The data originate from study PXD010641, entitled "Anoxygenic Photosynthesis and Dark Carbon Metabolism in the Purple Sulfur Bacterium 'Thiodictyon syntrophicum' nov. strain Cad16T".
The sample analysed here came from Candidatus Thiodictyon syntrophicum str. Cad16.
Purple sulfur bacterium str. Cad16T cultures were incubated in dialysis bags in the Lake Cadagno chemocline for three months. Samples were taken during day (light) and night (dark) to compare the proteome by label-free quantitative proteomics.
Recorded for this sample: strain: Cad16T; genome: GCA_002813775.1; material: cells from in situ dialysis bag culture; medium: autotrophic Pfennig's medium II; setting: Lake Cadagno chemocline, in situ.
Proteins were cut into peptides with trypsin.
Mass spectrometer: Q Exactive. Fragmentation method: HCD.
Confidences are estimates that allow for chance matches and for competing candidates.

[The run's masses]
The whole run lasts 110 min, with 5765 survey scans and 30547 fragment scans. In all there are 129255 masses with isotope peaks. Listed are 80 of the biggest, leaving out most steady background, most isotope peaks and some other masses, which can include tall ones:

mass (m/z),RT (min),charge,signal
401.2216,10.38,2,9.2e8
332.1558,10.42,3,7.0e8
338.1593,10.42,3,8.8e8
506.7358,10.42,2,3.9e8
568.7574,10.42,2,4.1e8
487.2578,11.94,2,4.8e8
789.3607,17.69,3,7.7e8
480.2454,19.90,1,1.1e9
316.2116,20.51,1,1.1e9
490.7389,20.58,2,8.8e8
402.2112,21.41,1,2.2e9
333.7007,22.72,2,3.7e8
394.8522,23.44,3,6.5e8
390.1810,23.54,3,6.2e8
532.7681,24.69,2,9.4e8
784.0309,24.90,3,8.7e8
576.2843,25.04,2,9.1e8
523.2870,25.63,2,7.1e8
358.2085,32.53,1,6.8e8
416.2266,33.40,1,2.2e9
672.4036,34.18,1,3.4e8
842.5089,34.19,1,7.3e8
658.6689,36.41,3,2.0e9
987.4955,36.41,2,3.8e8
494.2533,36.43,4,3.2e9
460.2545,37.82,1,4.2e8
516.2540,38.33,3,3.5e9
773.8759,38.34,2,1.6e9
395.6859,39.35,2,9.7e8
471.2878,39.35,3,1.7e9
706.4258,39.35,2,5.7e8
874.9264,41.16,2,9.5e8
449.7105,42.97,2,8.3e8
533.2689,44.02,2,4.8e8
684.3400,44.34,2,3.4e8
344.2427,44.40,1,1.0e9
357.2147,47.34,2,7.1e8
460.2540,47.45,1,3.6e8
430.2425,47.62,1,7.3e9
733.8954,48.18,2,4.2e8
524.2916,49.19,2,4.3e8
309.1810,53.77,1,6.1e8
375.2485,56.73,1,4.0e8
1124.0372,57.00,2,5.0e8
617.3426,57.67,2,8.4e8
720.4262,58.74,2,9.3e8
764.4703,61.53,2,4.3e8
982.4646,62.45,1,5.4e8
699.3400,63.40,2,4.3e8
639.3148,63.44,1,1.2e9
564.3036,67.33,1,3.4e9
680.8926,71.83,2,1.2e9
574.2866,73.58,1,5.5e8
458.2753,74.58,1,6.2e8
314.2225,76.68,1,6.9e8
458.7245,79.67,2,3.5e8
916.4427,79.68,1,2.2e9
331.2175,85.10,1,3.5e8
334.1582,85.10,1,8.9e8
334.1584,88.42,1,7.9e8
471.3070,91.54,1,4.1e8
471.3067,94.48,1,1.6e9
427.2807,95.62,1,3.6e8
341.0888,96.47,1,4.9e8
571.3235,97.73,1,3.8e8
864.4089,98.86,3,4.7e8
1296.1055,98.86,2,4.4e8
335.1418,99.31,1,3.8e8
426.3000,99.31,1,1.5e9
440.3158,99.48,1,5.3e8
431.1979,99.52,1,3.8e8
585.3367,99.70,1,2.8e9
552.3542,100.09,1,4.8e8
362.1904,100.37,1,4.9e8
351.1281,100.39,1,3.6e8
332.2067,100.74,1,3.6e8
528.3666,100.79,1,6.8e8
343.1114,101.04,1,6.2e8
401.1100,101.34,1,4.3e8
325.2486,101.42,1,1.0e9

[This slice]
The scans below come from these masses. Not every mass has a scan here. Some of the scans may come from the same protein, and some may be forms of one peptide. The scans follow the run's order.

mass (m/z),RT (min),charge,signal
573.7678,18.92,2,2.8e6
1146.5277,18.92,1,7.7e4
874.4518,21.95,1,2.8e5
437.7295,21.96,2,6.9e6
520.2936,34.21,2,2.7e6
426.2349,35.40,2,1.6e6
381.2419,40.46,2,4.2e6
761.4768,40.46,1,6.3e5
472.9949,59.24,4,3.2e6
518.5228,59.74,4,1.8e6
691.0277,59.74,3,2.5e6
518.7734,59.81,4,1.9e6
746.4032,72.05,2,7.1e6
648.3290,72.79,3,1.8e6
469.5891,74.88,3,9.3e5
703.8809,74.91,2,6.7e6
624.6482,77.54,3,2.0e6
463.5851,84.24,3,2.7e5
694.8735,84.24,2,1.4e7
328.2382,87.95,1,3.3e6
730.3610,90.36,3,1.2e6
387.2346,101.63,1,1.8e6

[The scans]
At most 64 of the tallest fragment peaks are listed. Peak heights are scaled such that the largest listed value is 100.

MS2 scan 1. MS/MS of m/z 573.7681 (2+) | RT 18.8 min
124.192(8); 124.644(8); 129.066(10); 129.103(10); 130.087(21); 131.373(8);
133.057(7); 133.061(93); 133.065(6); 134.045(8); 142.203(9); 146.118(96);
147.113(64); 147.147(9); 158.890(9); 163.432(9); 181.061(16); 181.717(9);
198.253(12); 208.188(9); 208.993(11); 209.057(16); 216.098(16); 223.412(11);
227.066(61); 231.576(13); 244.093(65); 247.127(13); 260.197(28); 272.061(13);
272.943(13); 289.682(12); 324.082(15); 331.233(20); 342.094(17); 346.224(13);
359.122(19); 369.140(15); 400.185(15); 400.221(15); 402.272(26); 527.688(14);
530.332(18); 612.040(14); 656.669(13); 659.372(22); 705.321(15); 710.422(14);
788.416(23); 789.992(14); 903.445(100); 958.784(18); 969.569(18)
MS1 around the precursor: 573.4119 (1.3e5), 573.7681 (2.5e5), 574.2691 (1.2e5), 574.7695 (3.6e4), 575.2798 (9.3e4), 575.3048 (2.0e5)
Ions assigned: 147.113 = y(1) | 260.197 = y(2) | 331.233 = y(3) | 402.272 = y(4) | 530.332 = y(5) | 659.372 = y(6) | 788.416 = y(7) | 903.445 = y(8) | 244.093 = b(2) | 359.122 = b(3) | 129.103 = y(1)-H2O | 130.087 = y(1)-NH3 | 227.066 = b(2)-NH3 | 342.094 = b(3)-NH3 | 216.098 = a(2) | 400.185 = int EQAA
Peptide candidates:
1. DQDEEQAAIK, probability 0.99
Protein: Small ribosomal subunit protein bS1 (THSYN_04040, A0A2K8U3P7, Candidatus Thiodictyon)

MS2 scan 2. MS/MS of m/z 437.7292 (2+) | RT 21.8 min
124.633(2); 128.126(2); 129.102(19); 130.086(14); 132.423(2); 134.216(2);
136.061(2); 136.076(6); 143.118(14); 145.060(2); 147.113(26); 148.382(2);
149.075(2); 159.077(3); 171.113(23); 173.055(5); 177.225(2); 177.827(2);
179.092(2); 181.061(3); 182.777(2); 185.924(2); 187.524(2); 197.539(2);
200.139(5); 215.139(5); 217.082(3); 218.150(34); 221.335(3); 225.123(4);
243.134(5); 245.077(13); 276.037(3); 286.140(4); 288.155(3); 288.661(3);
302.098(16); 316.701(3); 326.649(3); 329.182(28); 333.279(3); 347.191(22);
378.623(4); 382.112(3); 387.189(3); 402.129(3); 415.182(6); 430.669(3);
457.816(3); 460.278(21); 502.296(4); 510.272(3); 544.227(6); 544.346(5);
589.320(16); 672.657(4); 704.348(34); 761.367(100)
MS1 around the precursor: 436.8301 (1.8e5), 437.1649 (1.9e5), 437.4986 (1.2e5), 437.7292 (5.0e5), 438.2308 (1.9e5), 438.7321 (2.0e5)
Ions assigned: 147.113 = y(1) | 218.150 = y(2) | 347.191 = y(3) | 460.278 = y(4) | 589.320 = y(5) | 704.348 = y(6) | 761.367 = y(7) | 171.113 = b(2) | 286.140 = b(3) | 415.182 = b(4) | 129.102 = y(1)-H2O | 130.086 = y(1)-NH3 | 200.139 = y(2)-H2O | 329.182 = y(3)-H2O | 143.118 = a(2) | 387.189 = a(4) | 145.060 = int GD-CO | 173.055 = int GD | 215.139 = int EI-CO | 217.082 = int DE-CO | 225.123 = int EI-H2O | 243.134 = int EI | 245.077 = int DE | 302.098 = int GDE
Peptide candidates:
1. LGDEIEAK, probability 0.99
Protein: Small ribosomal subunit protein bS1 (THSYN_04040, A0A2K8U3P7, Candidatus Thiodictyon)

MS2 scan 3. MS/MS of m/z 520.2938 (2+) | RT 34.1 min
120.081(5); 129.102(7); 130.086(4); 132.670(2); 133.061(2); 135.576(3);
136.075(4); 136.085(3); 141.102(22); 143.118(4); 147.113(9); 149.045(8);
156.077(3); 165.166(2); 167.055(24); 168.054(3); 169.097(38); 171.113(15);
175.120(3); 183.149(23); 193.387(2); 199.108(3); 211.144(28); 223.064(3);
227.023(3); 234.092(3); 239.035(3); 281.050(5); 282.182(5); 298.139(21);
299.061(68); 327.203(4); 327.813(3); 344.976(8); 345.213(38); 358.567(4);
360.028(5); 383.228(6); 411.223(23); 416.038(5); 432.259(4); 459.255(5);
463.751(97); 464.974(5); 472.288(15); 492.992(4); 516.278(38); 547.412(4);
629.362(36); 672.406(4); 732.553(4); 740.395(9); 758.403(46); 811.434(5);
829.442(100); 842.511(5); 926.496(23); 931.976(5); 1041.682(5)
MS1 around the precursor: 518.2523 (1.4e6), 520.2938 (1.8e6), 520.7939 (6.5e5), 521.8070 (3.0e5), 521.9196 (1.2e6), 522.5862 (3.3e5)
Ions assigned: 147.113 = y(1) | 345.213 = y(3) | 459.255 = y(4) | 516.278 = y(5) | 629.362 = y(6) | 758.403 = y(7) | 829.442 = y(8) | 926.496 = y(9) | 463.751 = y(9)²⁺ | 211.144 = b(2) | 282.182 = b(3) | 411.223 = b(4) | 129.102 = y(1)-H2O | 130.086 = y(1)-NH3 | 327.203 = y(3)-H2O | 740.395 = y(7)-H2O | 811.434 = y(8)-H2O | 183.149 = a(2) | 383.228 = a(4) | 141.102 = int PA-CO | 143.118 = int LG-CO | 169.097 = int PA | 171.113 = int LG | 199.108 = int PT | 298.139 = int PAE
Peptide candidates:
1. LPAELGNPTK, probability 0.99
Protein: Phosphatidylethanolamine-binding protein (THSYN_22430, A0A2K8UEB3, Candidatus Thiodictyon)

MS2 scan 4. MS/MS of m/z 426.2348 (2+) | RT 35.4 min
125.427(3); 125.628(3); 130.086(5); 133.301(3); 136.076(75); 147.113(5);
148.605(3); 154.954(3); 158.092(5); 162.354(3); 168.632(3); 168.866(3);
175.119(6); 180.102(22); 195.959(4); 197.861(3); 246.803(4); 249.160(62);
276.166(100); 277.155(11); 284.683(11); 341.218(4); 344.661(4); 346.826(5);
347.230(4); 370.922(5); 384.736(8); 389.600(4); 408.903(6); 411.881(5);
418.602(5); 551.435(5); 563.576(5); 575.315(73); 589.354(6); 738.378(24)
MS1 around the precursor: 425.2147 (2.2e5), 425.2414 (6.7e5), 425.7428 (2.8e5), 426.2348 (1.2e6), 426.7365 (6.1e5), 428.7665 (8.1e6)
Ions assigned: 175.119 = y(1) | 276.166 = y(2) | 575.315 = y(5) | 738.378 = y(6) | 277.155 = b(2) | 158.092 = y(1)-NH3 | 249.160 = a(2) | 136.076 = immonium Y
Peptide candidates:
1. LYALDTR, probability 0.45
Protein: Phosphatidylethanolamine-binding protein (THSYN_22430, A0A2K8UEB3, Candidatus Thiodictyon), if the peptide is right

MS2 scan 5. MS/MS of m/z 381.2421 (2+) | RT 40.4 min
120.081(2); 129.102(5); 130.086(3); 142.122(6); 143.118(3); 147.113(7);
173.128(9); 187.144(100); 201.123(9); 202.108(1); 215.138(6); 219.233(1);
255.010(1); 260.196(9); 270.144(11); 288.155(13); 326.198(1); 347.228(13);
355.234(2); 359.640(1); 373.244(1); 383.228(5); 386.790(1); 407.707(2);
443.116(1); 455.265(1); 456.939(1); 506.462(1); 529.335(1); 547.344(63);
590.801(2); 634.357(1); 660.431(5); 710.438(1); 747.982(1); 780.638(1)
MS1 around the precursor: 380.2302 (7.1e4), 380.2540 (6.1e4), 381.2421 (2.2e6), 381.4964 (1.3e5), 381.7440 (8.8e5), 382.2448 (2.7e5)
Ions assigned: 147.113 = y(1) | 260.196 = y(2) | 347.228 = y(3) | 547.344 = y(5) | 660.431 = y(6) | 215.138 = b(2) | 129.102 = y(1)-H2O | 130.086 = y(1)-NH3 | 529.335 = y(5)-H2O | 187.144 = a(2) | 173.128 = int IS-CO | 201.123 = int IS | 270.144 = int SLS-H2O | 288.155 = int SLS
Peptide candidates:
1. TISLSIK, probability 0.98
Protein: Small ribosomal subunit protein bS1 (THSYN_04040, A0A2K8U3P7, Candidatus Thiodictyon)

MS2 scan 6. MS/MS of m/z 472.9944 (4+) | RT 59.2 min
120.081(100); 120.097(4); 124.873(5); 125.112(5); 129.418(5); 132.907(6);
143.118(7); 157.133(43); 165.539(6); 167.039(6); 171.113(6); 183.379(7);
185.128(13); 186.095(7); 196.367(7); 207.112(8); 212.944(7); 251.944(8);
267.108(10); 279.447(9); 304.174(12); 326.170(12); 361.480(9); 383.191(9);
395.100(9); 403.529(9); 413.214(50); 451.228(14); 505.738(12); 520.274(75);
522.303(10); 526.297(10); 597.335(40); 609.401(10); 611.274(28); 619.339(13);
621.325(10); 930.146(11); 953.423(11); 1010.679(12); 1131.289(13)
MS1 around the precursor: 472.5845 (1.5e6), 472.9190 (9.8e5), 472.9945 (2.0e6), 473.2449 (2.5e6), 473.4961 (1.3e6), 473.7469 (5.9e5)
Ions assigned: 413.214 = y(3) | 207.112 = y(3)²⁺ | 526.297 = y(4) | 597.335 = y(5) | 611.274 = b(5)-NH3 | 451.228 = int AIHE | 120.081 = immonium F
Peptide candidates:
1. QLDRDPFSSFVAIHEK, probability 0.60
Protein: Small ribosomal subunit protein bS1 (THSYN_04040, A0A2K8U3P7, Candidatus Thiodictyon), if the peptide is right

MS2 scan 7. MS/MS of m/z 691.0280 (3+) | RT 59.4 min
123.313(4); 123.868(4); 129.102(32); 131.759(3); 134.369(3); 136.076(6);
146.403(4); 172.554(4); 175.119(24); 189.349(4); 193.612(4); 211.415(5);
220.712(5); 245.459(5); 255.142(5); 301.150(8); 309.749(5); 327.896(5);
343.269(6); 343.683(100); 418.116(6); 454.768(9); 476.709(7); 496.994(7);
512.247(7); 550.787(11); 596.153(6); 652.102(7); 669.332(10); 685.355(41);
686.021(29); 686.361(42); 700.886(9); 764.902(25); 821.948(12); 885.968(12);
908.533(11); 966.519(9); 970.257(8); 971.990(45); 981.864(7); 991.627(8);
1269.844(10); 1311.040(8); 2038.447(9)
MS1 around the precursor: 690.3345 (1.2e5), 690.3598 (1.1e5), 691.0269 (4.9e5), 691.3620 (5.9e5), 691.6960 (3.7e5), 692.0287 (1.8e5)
Ions assigned: 175.119 = y(1) | 686.361 = y(5) | 343.683 = y(5)²⁺ | 550.787 = y(9)²⁺ | 764.902 = y(13)²⁺ | 885.968 = y(15)²⁺ | 971.990 = y(17)²⁺ | 301.150 = b(3) | 669.332 = y(5)-NH3 | 685.355 = prec-NH3³⁺ | 512.247 = int PERE
Peptide candidates:
1. KGDELETVVLSVDPERER, probability 0.90
Protein: Small ribosomal subunit protein bS1 (THSYN_04040, A0A2K8U3P7, Candidatus Thiodictyon)

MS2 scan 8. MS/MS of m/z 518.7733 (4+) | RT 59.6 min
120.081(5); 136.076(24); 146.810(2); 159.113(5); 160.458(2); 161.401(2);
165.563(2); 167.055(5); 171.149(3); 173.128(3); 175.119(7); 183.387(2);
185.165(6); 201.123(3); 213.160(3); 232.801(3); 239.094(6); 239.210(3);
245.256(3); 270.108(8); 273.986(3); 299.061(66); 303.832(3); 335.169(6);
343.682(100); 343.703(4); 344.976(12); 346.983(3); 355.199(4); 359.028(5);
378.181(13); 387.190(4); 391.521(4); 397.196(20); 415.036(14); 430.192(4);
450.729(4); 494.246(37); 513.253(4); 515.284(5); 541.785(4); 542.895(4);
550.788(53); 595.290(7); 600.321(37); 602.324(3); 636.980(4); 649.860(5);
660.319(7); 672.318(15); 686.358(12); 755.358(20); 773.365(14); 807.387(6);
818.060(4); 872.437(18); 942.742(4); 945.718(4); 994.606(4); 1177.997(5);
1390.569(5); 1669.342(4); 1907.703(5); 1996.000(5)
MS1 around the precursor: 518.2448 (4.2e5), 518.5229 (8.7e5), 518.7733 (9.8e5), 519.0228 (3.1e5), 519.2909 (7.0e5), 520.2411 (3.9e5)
Ions assigned: 175.119 = y(1) | 686.358 = y(5) | 343.682 = y(5)²⁺ | 450.729 = y(7)²⁺ | 494.246 = y(8)²⁺ | 550.788 = y(9)²⁺ | 600.321 = y(10)²⁺ | 649.860 = y(11)²⁺ | 430.192 = b(4) | 672.318 = b(6) | 773.365 = b(7) | 387.190 = b(7)²⁺ | 872.437 = b(8) | 335.169 = y(5)-NH3²⁺ | 541.785 = y(9)-H2O²⁺ | 755.358 = b(7)-H2O | 378.181 = b(7)-H2O²⁺ | 173.128 = int TV-CO | 185.165 = int VL-CO | 201.123 = int TV | 213.160 = int VL
Peptide candidates:
1. KGDELETVVLSVDPERER via the M+1 peak, probability 0.99
Protein: Small ribosomal subunit protein bS1 (THSYN_04040, A0A2K8U3P7, Candidatus Thiodictyon)

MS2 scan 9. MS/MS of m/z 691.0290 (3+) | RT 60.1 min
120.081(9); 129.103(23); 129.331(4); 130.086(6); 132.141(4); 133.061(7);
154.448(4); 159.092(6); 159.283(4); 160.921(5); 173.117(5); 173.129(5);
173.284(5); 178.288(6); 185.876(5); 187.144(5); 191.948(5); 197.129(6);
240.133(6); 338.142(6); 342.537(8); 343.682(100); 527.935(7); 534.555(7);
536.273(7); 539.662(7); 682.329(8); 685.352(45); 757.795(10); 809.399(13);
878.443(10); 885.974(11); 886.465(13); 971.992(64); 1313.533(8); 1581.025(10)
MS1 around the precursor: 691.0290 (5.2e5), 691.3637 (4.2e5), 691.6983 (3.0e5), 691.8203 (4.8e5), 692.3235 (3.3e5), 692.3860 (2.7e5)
Same precursor as scan 7. The peaks in common include that scan's y(5)²⁺, y(15)²⁺ and y(17)²⁺.
Ions assigned: 343.682 = y(5)²⁺ | 885.974 = y(15)²⁺ | 971.992 = y(17)²⁺ | 685.352 = prec-NH3³⁺
Peptide candidates:
1. KGDELETVVLSVDPERER, probability 0.60
Protein: Small ribosomal subunit protein bS1 (THSYN_04040, A0A2K8U3P7, Candidatus Thiodictyon), if the peptide is right

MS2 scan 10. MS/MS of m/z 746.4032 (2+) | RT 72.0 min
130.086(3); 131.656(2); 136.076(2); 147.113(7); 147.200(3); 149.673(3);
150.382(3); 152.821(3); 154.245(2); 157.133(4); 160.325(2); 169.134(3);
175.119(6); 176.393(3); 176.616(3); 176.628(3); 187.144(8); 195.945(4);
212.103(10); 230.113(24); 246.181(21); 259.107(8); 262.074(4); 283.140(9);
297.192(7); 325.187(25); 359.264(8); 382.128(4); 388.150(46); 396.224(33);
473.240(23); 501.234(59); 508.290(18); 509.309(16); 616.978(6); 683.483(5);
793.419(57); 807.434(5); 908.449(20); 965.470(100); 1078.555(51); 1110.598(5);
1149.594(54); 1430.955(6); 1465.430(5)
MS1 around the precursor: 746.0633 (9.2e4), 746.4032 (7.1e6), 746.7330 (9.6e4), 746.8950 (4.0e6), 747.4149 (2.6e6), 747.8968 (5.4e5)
Ions assigned: 175.119 = y(1) | 508.290 = y(4) | 793.419 = y(7) | 908.449 = y(8) | 965.470 = y(9) | 1078.555 = y(10) | 1149.594 = y(11) | 230.113 = b(3) | 212.103 = b(3)-H2O | 325.187 = b(4)-H2O | 396.224 = b(5)-H2O | 509.309 = b(6)-H2O | 136.076 = immonium Y
Peptide candidates:
1. GATIALGDGVEGYLR, probability 0.90
Protein: Small ribosomal subunit protein bS1 (THSYN_04040, A0A2K8U3P7, Candidatus Thiodictyon)

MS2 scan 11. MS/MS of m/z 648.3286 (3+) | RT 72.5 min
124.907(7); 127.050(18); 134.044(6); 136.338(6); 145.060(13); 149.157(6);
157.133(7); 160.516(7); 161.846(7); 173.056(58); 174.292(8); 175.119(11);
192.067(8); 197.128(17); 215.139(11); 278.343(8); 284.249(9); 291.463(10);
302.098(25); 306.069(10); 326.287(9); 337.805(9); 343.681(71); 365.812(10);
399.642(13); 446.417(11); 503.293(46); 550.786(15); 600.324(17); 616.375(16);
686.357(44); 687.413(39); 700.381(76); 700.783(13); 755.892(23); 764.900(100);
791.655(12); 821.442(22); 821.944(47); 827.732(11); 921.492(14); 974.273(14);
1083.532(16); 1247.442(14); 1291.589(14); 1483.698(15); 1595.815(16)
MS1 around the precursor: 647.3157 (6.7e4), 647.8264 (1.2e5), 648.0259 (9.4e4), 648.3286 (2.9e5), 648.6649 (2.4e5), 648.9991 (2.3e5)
Against scan 7, the neutral mass is about 128.10 Da lighter. The peaks in common include that scan's y(1), y(5), y(5)²⁺, y(9)²⁺ and y(13)²⁺. Moved by the same mass: that scan's b(3) to 173.056 (b(2) here).
Ions assigned: 175.119 = y(1) | 686.357 = y(5) | 343.681 = y(5)²⁺ | 550.786 = y(9)²⁺ | 600.324 = y(10)²⁺ | 700.381 = y(12)²⁺ | 764.900 = y(13)²⁺ | 821.442 = y(14)²⁺ | 173.056 = b(2) | 302.098 = b(3) | 1483.698 = b(14) | 1083.532 = y(9)-NH3 | 755.892 = y(13)-H2O²⁺ | 145.060 = a(2)
Peptide candidates:
1. GDELETVVLSVDPERER, probability 0.99
Protein: Small ribosomal subunit protein bS1 (THSYN_04040, A0A2K8U3P7, Candidatus Thiodictyon)

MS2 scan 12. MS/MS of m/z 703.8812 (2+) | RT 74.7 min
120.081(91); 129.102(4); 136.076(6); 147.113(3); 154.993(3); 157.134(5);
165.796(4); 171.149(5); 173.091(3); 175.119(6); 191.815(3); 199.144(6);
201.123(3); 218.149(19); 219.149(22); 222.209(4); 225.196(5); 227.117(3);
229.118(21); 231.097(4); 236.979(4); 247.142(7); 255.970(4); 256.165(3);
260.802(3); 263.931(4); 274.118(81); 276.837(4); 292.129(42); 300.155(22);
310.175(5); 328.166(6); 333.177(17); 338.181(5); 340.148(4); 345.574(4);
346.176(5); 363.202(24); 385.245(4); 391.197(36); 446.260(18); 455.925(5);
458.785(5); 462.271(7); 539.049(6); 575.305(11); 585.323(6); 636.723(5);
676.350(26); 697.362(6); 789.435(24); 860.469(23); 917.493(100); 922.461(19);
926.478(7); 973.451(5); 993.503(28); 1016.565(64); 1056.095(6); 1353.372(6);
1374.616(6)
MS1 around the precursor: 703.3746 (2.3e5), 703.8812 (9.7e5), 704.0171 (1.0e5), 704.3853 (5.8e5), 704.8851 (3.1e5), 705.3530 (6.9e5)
Ions assigned: 147.113 = y(1) | 218.149 = y(2) | 333.177 = y(3) | 446.260 = y(4) | 575.305 = y(5) | 676.350 = y(6) | 789.435 = y(7) | 860.469 = y(8) | 917.493 = y(9) | 1016.565 = y(10) | 292.129 = b(3) | 391.197 = b(4) | 129.102 = y(1)-H2O | 201.123 = y(2)-NH3 | 274.118 = b(3)-H2O | 363.202 = a(4) | 171.149 = int VV-CO | 199.144 = int VV | 219.149 = int FV-CO | 229.118 = int LD | 231.097 = int TE | 247.142 = int FV | 256.165 = int VVG | 300.155 = int LDA | 120.081 = immonium F
Peptide candidates:
1. GSFVVGAITELDAK, probability 0.99
Protein: Small ribosomal subunit protein bS1 (THSYN_04040, A0A2K8U3P7, Candidatus Thiodictyon)

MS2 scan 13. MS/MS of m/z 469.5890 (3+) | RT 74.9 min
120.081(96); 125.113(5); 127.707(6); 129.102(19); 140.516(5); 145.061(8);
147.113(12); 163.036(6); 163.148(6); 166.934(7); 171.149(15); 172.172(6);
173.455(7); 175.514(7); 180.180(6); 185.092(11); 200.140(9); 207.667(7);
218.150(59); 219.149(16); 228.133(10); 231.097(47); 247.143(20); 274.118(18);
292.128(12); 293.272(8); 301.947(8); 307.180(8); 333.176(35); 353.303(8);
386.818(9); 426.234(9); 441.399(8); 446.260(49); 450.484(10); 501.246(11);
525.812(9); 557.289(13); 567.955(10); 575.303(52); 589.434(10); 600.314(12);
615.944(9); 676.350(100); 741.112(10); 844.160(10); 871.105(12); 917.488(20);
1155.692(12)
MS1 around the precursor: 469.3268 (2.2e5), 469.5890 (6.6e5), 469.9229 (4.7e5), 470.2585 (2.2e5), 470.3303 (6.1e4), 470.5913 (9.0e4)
Same neutral mass as scan 12, in a different charge state and at about the same time. The peaks in common include that scan's b(3), y(1), y(2), y(3), y(4), y(5), y(6) and y(9).
Ions assigned: 147.113 = y(1) | 218.150 = y(2) | 333.176 = y(3) | 446.260 = y(4) | 575.303 = y(5) | 676.350 = y(6) | 917.488 = y(9) | 145.061 = b(2) | 292.128 = b(3) | 129.102 = y(1)-H2O | 200.140 = y(2)-H2O | 557.289 = y(5)-H2O | 274.118 = b(3)-H2O | 600.314 = b(7)-H2O | 219.149 = int FV-CO | 228.133 = int VGA | 231.097 = int TE | 247.143 = int FV | 120.081 = immonium F
Peptide candidates:
1. GSFVVGAITELDAK, probability 0.99
Protein: Small ribosomal subunit protein bS1 (THSYN_04040, A0A2K8U3P7, Candidatus Thiodictyon)

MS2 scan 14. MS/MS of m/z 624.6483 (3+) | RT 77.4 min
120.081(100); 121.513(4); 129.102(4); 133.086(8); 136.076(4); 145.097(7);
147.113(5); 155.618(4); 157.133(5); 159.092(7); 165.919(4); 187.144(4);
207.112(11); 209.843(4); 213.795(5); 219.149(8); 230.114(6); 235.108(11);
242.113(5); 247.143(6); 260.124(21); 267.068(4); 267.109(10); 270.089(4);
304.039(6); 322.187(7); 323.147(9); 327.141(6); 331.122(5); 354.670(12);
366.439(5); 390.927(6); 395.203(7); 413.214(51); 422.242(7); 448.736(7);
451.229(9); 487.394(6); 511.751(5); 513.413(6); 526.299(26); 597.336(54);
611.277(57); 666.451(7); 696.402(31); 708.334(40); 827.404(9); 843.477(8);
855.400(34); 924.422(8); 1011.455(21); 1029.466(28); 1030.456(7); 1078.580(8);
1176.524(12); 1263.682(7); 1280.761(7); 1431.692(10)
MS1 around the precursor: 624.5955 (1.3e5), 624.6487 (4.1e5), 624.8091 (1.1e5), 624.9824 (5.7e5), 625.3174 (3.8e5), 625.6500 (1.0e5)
Ions assigned: 147.113 = y(1) | 413.214 = y(3) | 207.112 = y(3)²⁺ | 526.299 = y(4) | 597.336 = y(5) | 696.402 = y(6) | 843.477 = y(7) | 422.242 = y(7)²⁺ | 611.277 = b(5) | 708.334 = b(6) | 354.670 = b(6)²⁺ | 855.400 = b(7) | 1029.466 = b(9) | 1176.524 = b(10) | 129.102 = y(1)-H2O | 395.203 = y(3)-H2O | 924.422 = b(8)-H2O | 1011.455 = b(9)-H2O | 827.404 = a(7) | 219.149 = int FV-CO | 235.108 = int FS | 247.143 = int FV | 267.109 = int HE | 322.187 = int AIH | 451.229 = int AIHE | 120.081 = immonium F
Peptide candidates:
1. (pyro)-QLDRDPFSSFVAIHEK, probability 0.99
Protein: Small ribosomal subunit protein bS1 (THSYN_04040, A0A2K8U3P7, Candidatus Thiodictyon)

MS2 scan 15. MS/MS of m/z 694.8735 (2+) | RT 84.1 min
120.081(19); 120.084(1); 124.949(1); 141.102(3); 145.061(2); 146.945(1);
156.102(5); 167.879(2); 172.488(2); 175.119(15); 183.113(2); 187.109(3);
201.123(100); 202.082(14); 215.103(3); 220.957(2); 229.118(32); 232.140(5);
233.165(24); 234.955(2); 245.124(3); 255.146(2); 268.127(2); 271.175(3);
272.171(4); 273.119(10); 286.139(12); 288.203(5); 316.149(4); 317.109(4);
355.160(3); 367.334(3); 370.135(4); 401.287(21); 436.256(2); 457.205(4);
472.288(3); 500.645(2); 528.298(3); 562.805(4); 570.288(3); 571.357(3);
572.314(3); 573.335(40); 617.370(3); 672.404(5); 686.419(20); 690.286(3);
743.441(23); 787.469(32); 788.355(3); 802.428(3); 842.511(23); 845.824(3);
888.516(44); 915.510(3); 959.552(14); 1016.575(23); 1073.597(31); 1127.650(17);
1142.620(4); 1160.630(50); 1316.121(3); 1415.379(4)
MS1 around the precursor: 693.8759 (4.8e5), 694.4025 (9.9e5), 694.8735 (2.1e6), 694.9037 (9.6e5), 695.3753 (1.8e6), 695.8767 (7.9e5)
Ions assigned: 175.119 = y(1) | 288.203 = y(2) | 401.287 = y(3) | 573.335 = y(5) | 686.419 = y(6) | 787.469 = y(7) | 888.516 = y(8) | 959.552 = y(9) | 1016.575 = y(10) | 1073.597 = y(11) | 1160.630 = y(12) | 229.118 = b(2) | 316.149 = b(3) | 271.175 = y(2)-NH3 | 528.298 = y(11)-H2O²⁺ | 1142.620 = y(12)-H2O | 355.160 = b(4)-H2O | 201.123 = a(2) | 145.061 = int SG | 202.082 = int SGG | 273.119 = int SGGA | 286.139 = int LGD
Peptide candidates:
1. DISGGATTLGDLLR, probability 0.99
Protein: Small ribosomal subunit protein bS1 (THSYN_04040, A0A2K8U3P7, Candidatus Thiodictyon)

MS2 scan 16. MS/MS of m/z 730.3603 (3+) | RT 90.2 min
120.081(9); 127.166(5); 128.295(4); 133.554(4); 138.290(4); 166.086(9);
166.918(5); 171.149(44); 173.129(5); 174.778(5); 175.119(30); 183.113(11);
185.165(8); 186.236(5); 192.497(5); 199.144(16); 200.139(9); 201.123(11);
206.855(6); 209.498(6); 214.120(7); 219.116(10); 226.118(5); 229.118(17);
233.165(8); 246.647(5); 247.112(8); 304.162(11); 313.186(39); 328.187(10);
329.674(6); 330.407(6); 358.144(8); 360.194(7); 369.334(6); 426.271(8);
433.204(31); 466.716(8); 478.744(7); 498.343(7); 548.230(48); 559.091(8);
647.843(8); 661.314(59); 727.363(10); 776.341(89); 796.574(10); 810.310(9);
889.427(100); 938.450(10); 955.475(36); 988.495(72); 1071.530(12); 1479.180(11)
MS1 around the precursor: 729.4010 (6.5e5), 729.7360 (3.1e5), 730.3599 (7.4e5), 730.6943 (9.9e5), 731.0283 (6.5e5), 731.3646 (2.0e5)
Ions assigned: 175.119 = y(1) | 304.162 = y(2) | 433.204 = y(3) | 548.230 = y(4) | 661.314 = y(5) | 776.341 = y(6) | 889.427 = y(7) | 988.495 = y(8) | 199.144 = b(2) | 313.186 = b(3) | 426.271 = b(4) | 727.363 = b(7) | 955.475 = b(9) | 1071.530 = y(9)-CH4SO | 938.450 = b(9)-NH3 | 171.149 = a(2) | 201.123 = int EV-CO | 214.120 = int VN | 219.116 = int VM(ox)-CO | 229.118 = int EV | 247.112 = int VM(ox) | 328.187 = int VEV | 360.194 = int M(ox)VL
Peptide candidates:
1. VVNLGDEVEVM(ox)VLDIDEER, probability 0.99
Protein: Small ribosomal subunit protein bS1 (THSYN_04040, A0A2K8U3P7, Candidatus Thiodictyon)

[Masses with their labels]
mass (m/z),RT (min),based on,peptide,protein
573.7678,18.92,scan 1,DQDEEQAAIK,Small ribosomal subunit protein bS1 (A0A2K8U3P7)
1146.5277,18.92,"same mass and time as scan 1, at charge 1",DQDEEQAAIK,Small ribosomal subunit protein bS1 (A0A2K8U3P7)
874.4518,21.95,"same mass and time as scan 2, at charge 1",LGDEIEAK,Small ribosomal subunit protein bS1 (A0A2K8U3P7)
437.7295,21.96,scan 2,LGDEIEAK,Small ribosomal subunit protein bS1 (A0A2K8U3P7)
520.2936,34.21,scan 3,LPAELGNPTK,Phosphatidylethanolamine-binding protein (A0A2K8UEB3)
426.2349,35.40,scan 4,LYALDTR (only a guess),"Phosphatidylethanolamine-binding protein (A0A2K8UEB3), if the peptide is right"
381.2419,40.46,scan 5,TISLSIK,Small ribosomal subunit protein bS1 (A0A2K8U3P7)
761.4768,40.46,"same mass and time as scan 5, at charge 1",TISLSIK,Small ribosomal subunit protein bS1 (A0A2K8U3P7)
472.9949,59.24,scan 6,QLDRDPFSSFVAIHEK (uncertain),"Small ribosomal subunit protein bS1 (A0A2K8U3P7), if the peptide is right"
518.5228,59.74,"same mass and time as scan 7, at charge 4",KGDELETVVLSVDPERER,Small ribosomal subunit protein bS1 (A0A2K8U3P7)
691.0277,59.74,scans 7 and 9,KGDELETVVLSVDPERER,Small ribosomal subunit protein bS1 (A0A2K8U3P7)
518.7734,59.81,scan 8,KGDELETVVLSVDPERER via the M+1 peak,Small ribosomal subunit protein bS1 (A0A2K8U3P7)
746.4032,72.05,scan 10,GATIALGDGVEGYLR,Small ribosomal subunit protein bS1 (A0A2K8U3P7)
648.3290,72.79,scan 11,GDELETVVLSVDPERER,Small ribosomal subunit protein bS1 (A0A2K8U3P7)
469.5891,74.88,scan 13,GSFVVGAITELDAK,Small ribosomal subunit protein bS1 (A0A2K8U3P7)
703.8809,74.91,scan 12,GSFVVGAITELDAK,Small ribosomal subunit protein bS1 (A0A2K8U3P7)
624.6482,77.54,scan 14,(pyro)-QLDRDPFSSFVAIHEK,Small ribosomal subunit protein bS1 (A0A2K8U3P7)
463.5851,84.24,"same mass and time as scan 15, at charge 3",DISGGATTLGDLLR,Small ribosomal subunit protein bS1 (A0A2K8U3P7)
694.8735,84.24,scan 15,DISGGATTLGDLLR,Small ribosomal subunit protein bS1 (A0A2K8U3P7)
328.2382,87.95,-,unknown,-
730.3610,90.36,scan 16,VVNLGDEVEVM(ox)VLDIDEER,Small ribosomal subunit protein bS1 (A0A2K8U3P7)
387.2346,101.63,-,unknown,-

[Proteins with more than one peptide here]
- Scans 1, 2, 5, 7, 8, 10, 11, 12, 13, 14, 15 and 16: 10 peptides of Small ribosomal subunit protein bS1 (THSYN_04040, A0A2K8U3P7, Candidatus Thiodictyon). These scans cover residues 321-339, 411-428, 435-479, 497-504, 514-520, 523-532 and 537-550 of its 559 residues. Scans 6 and 9 may belong here too.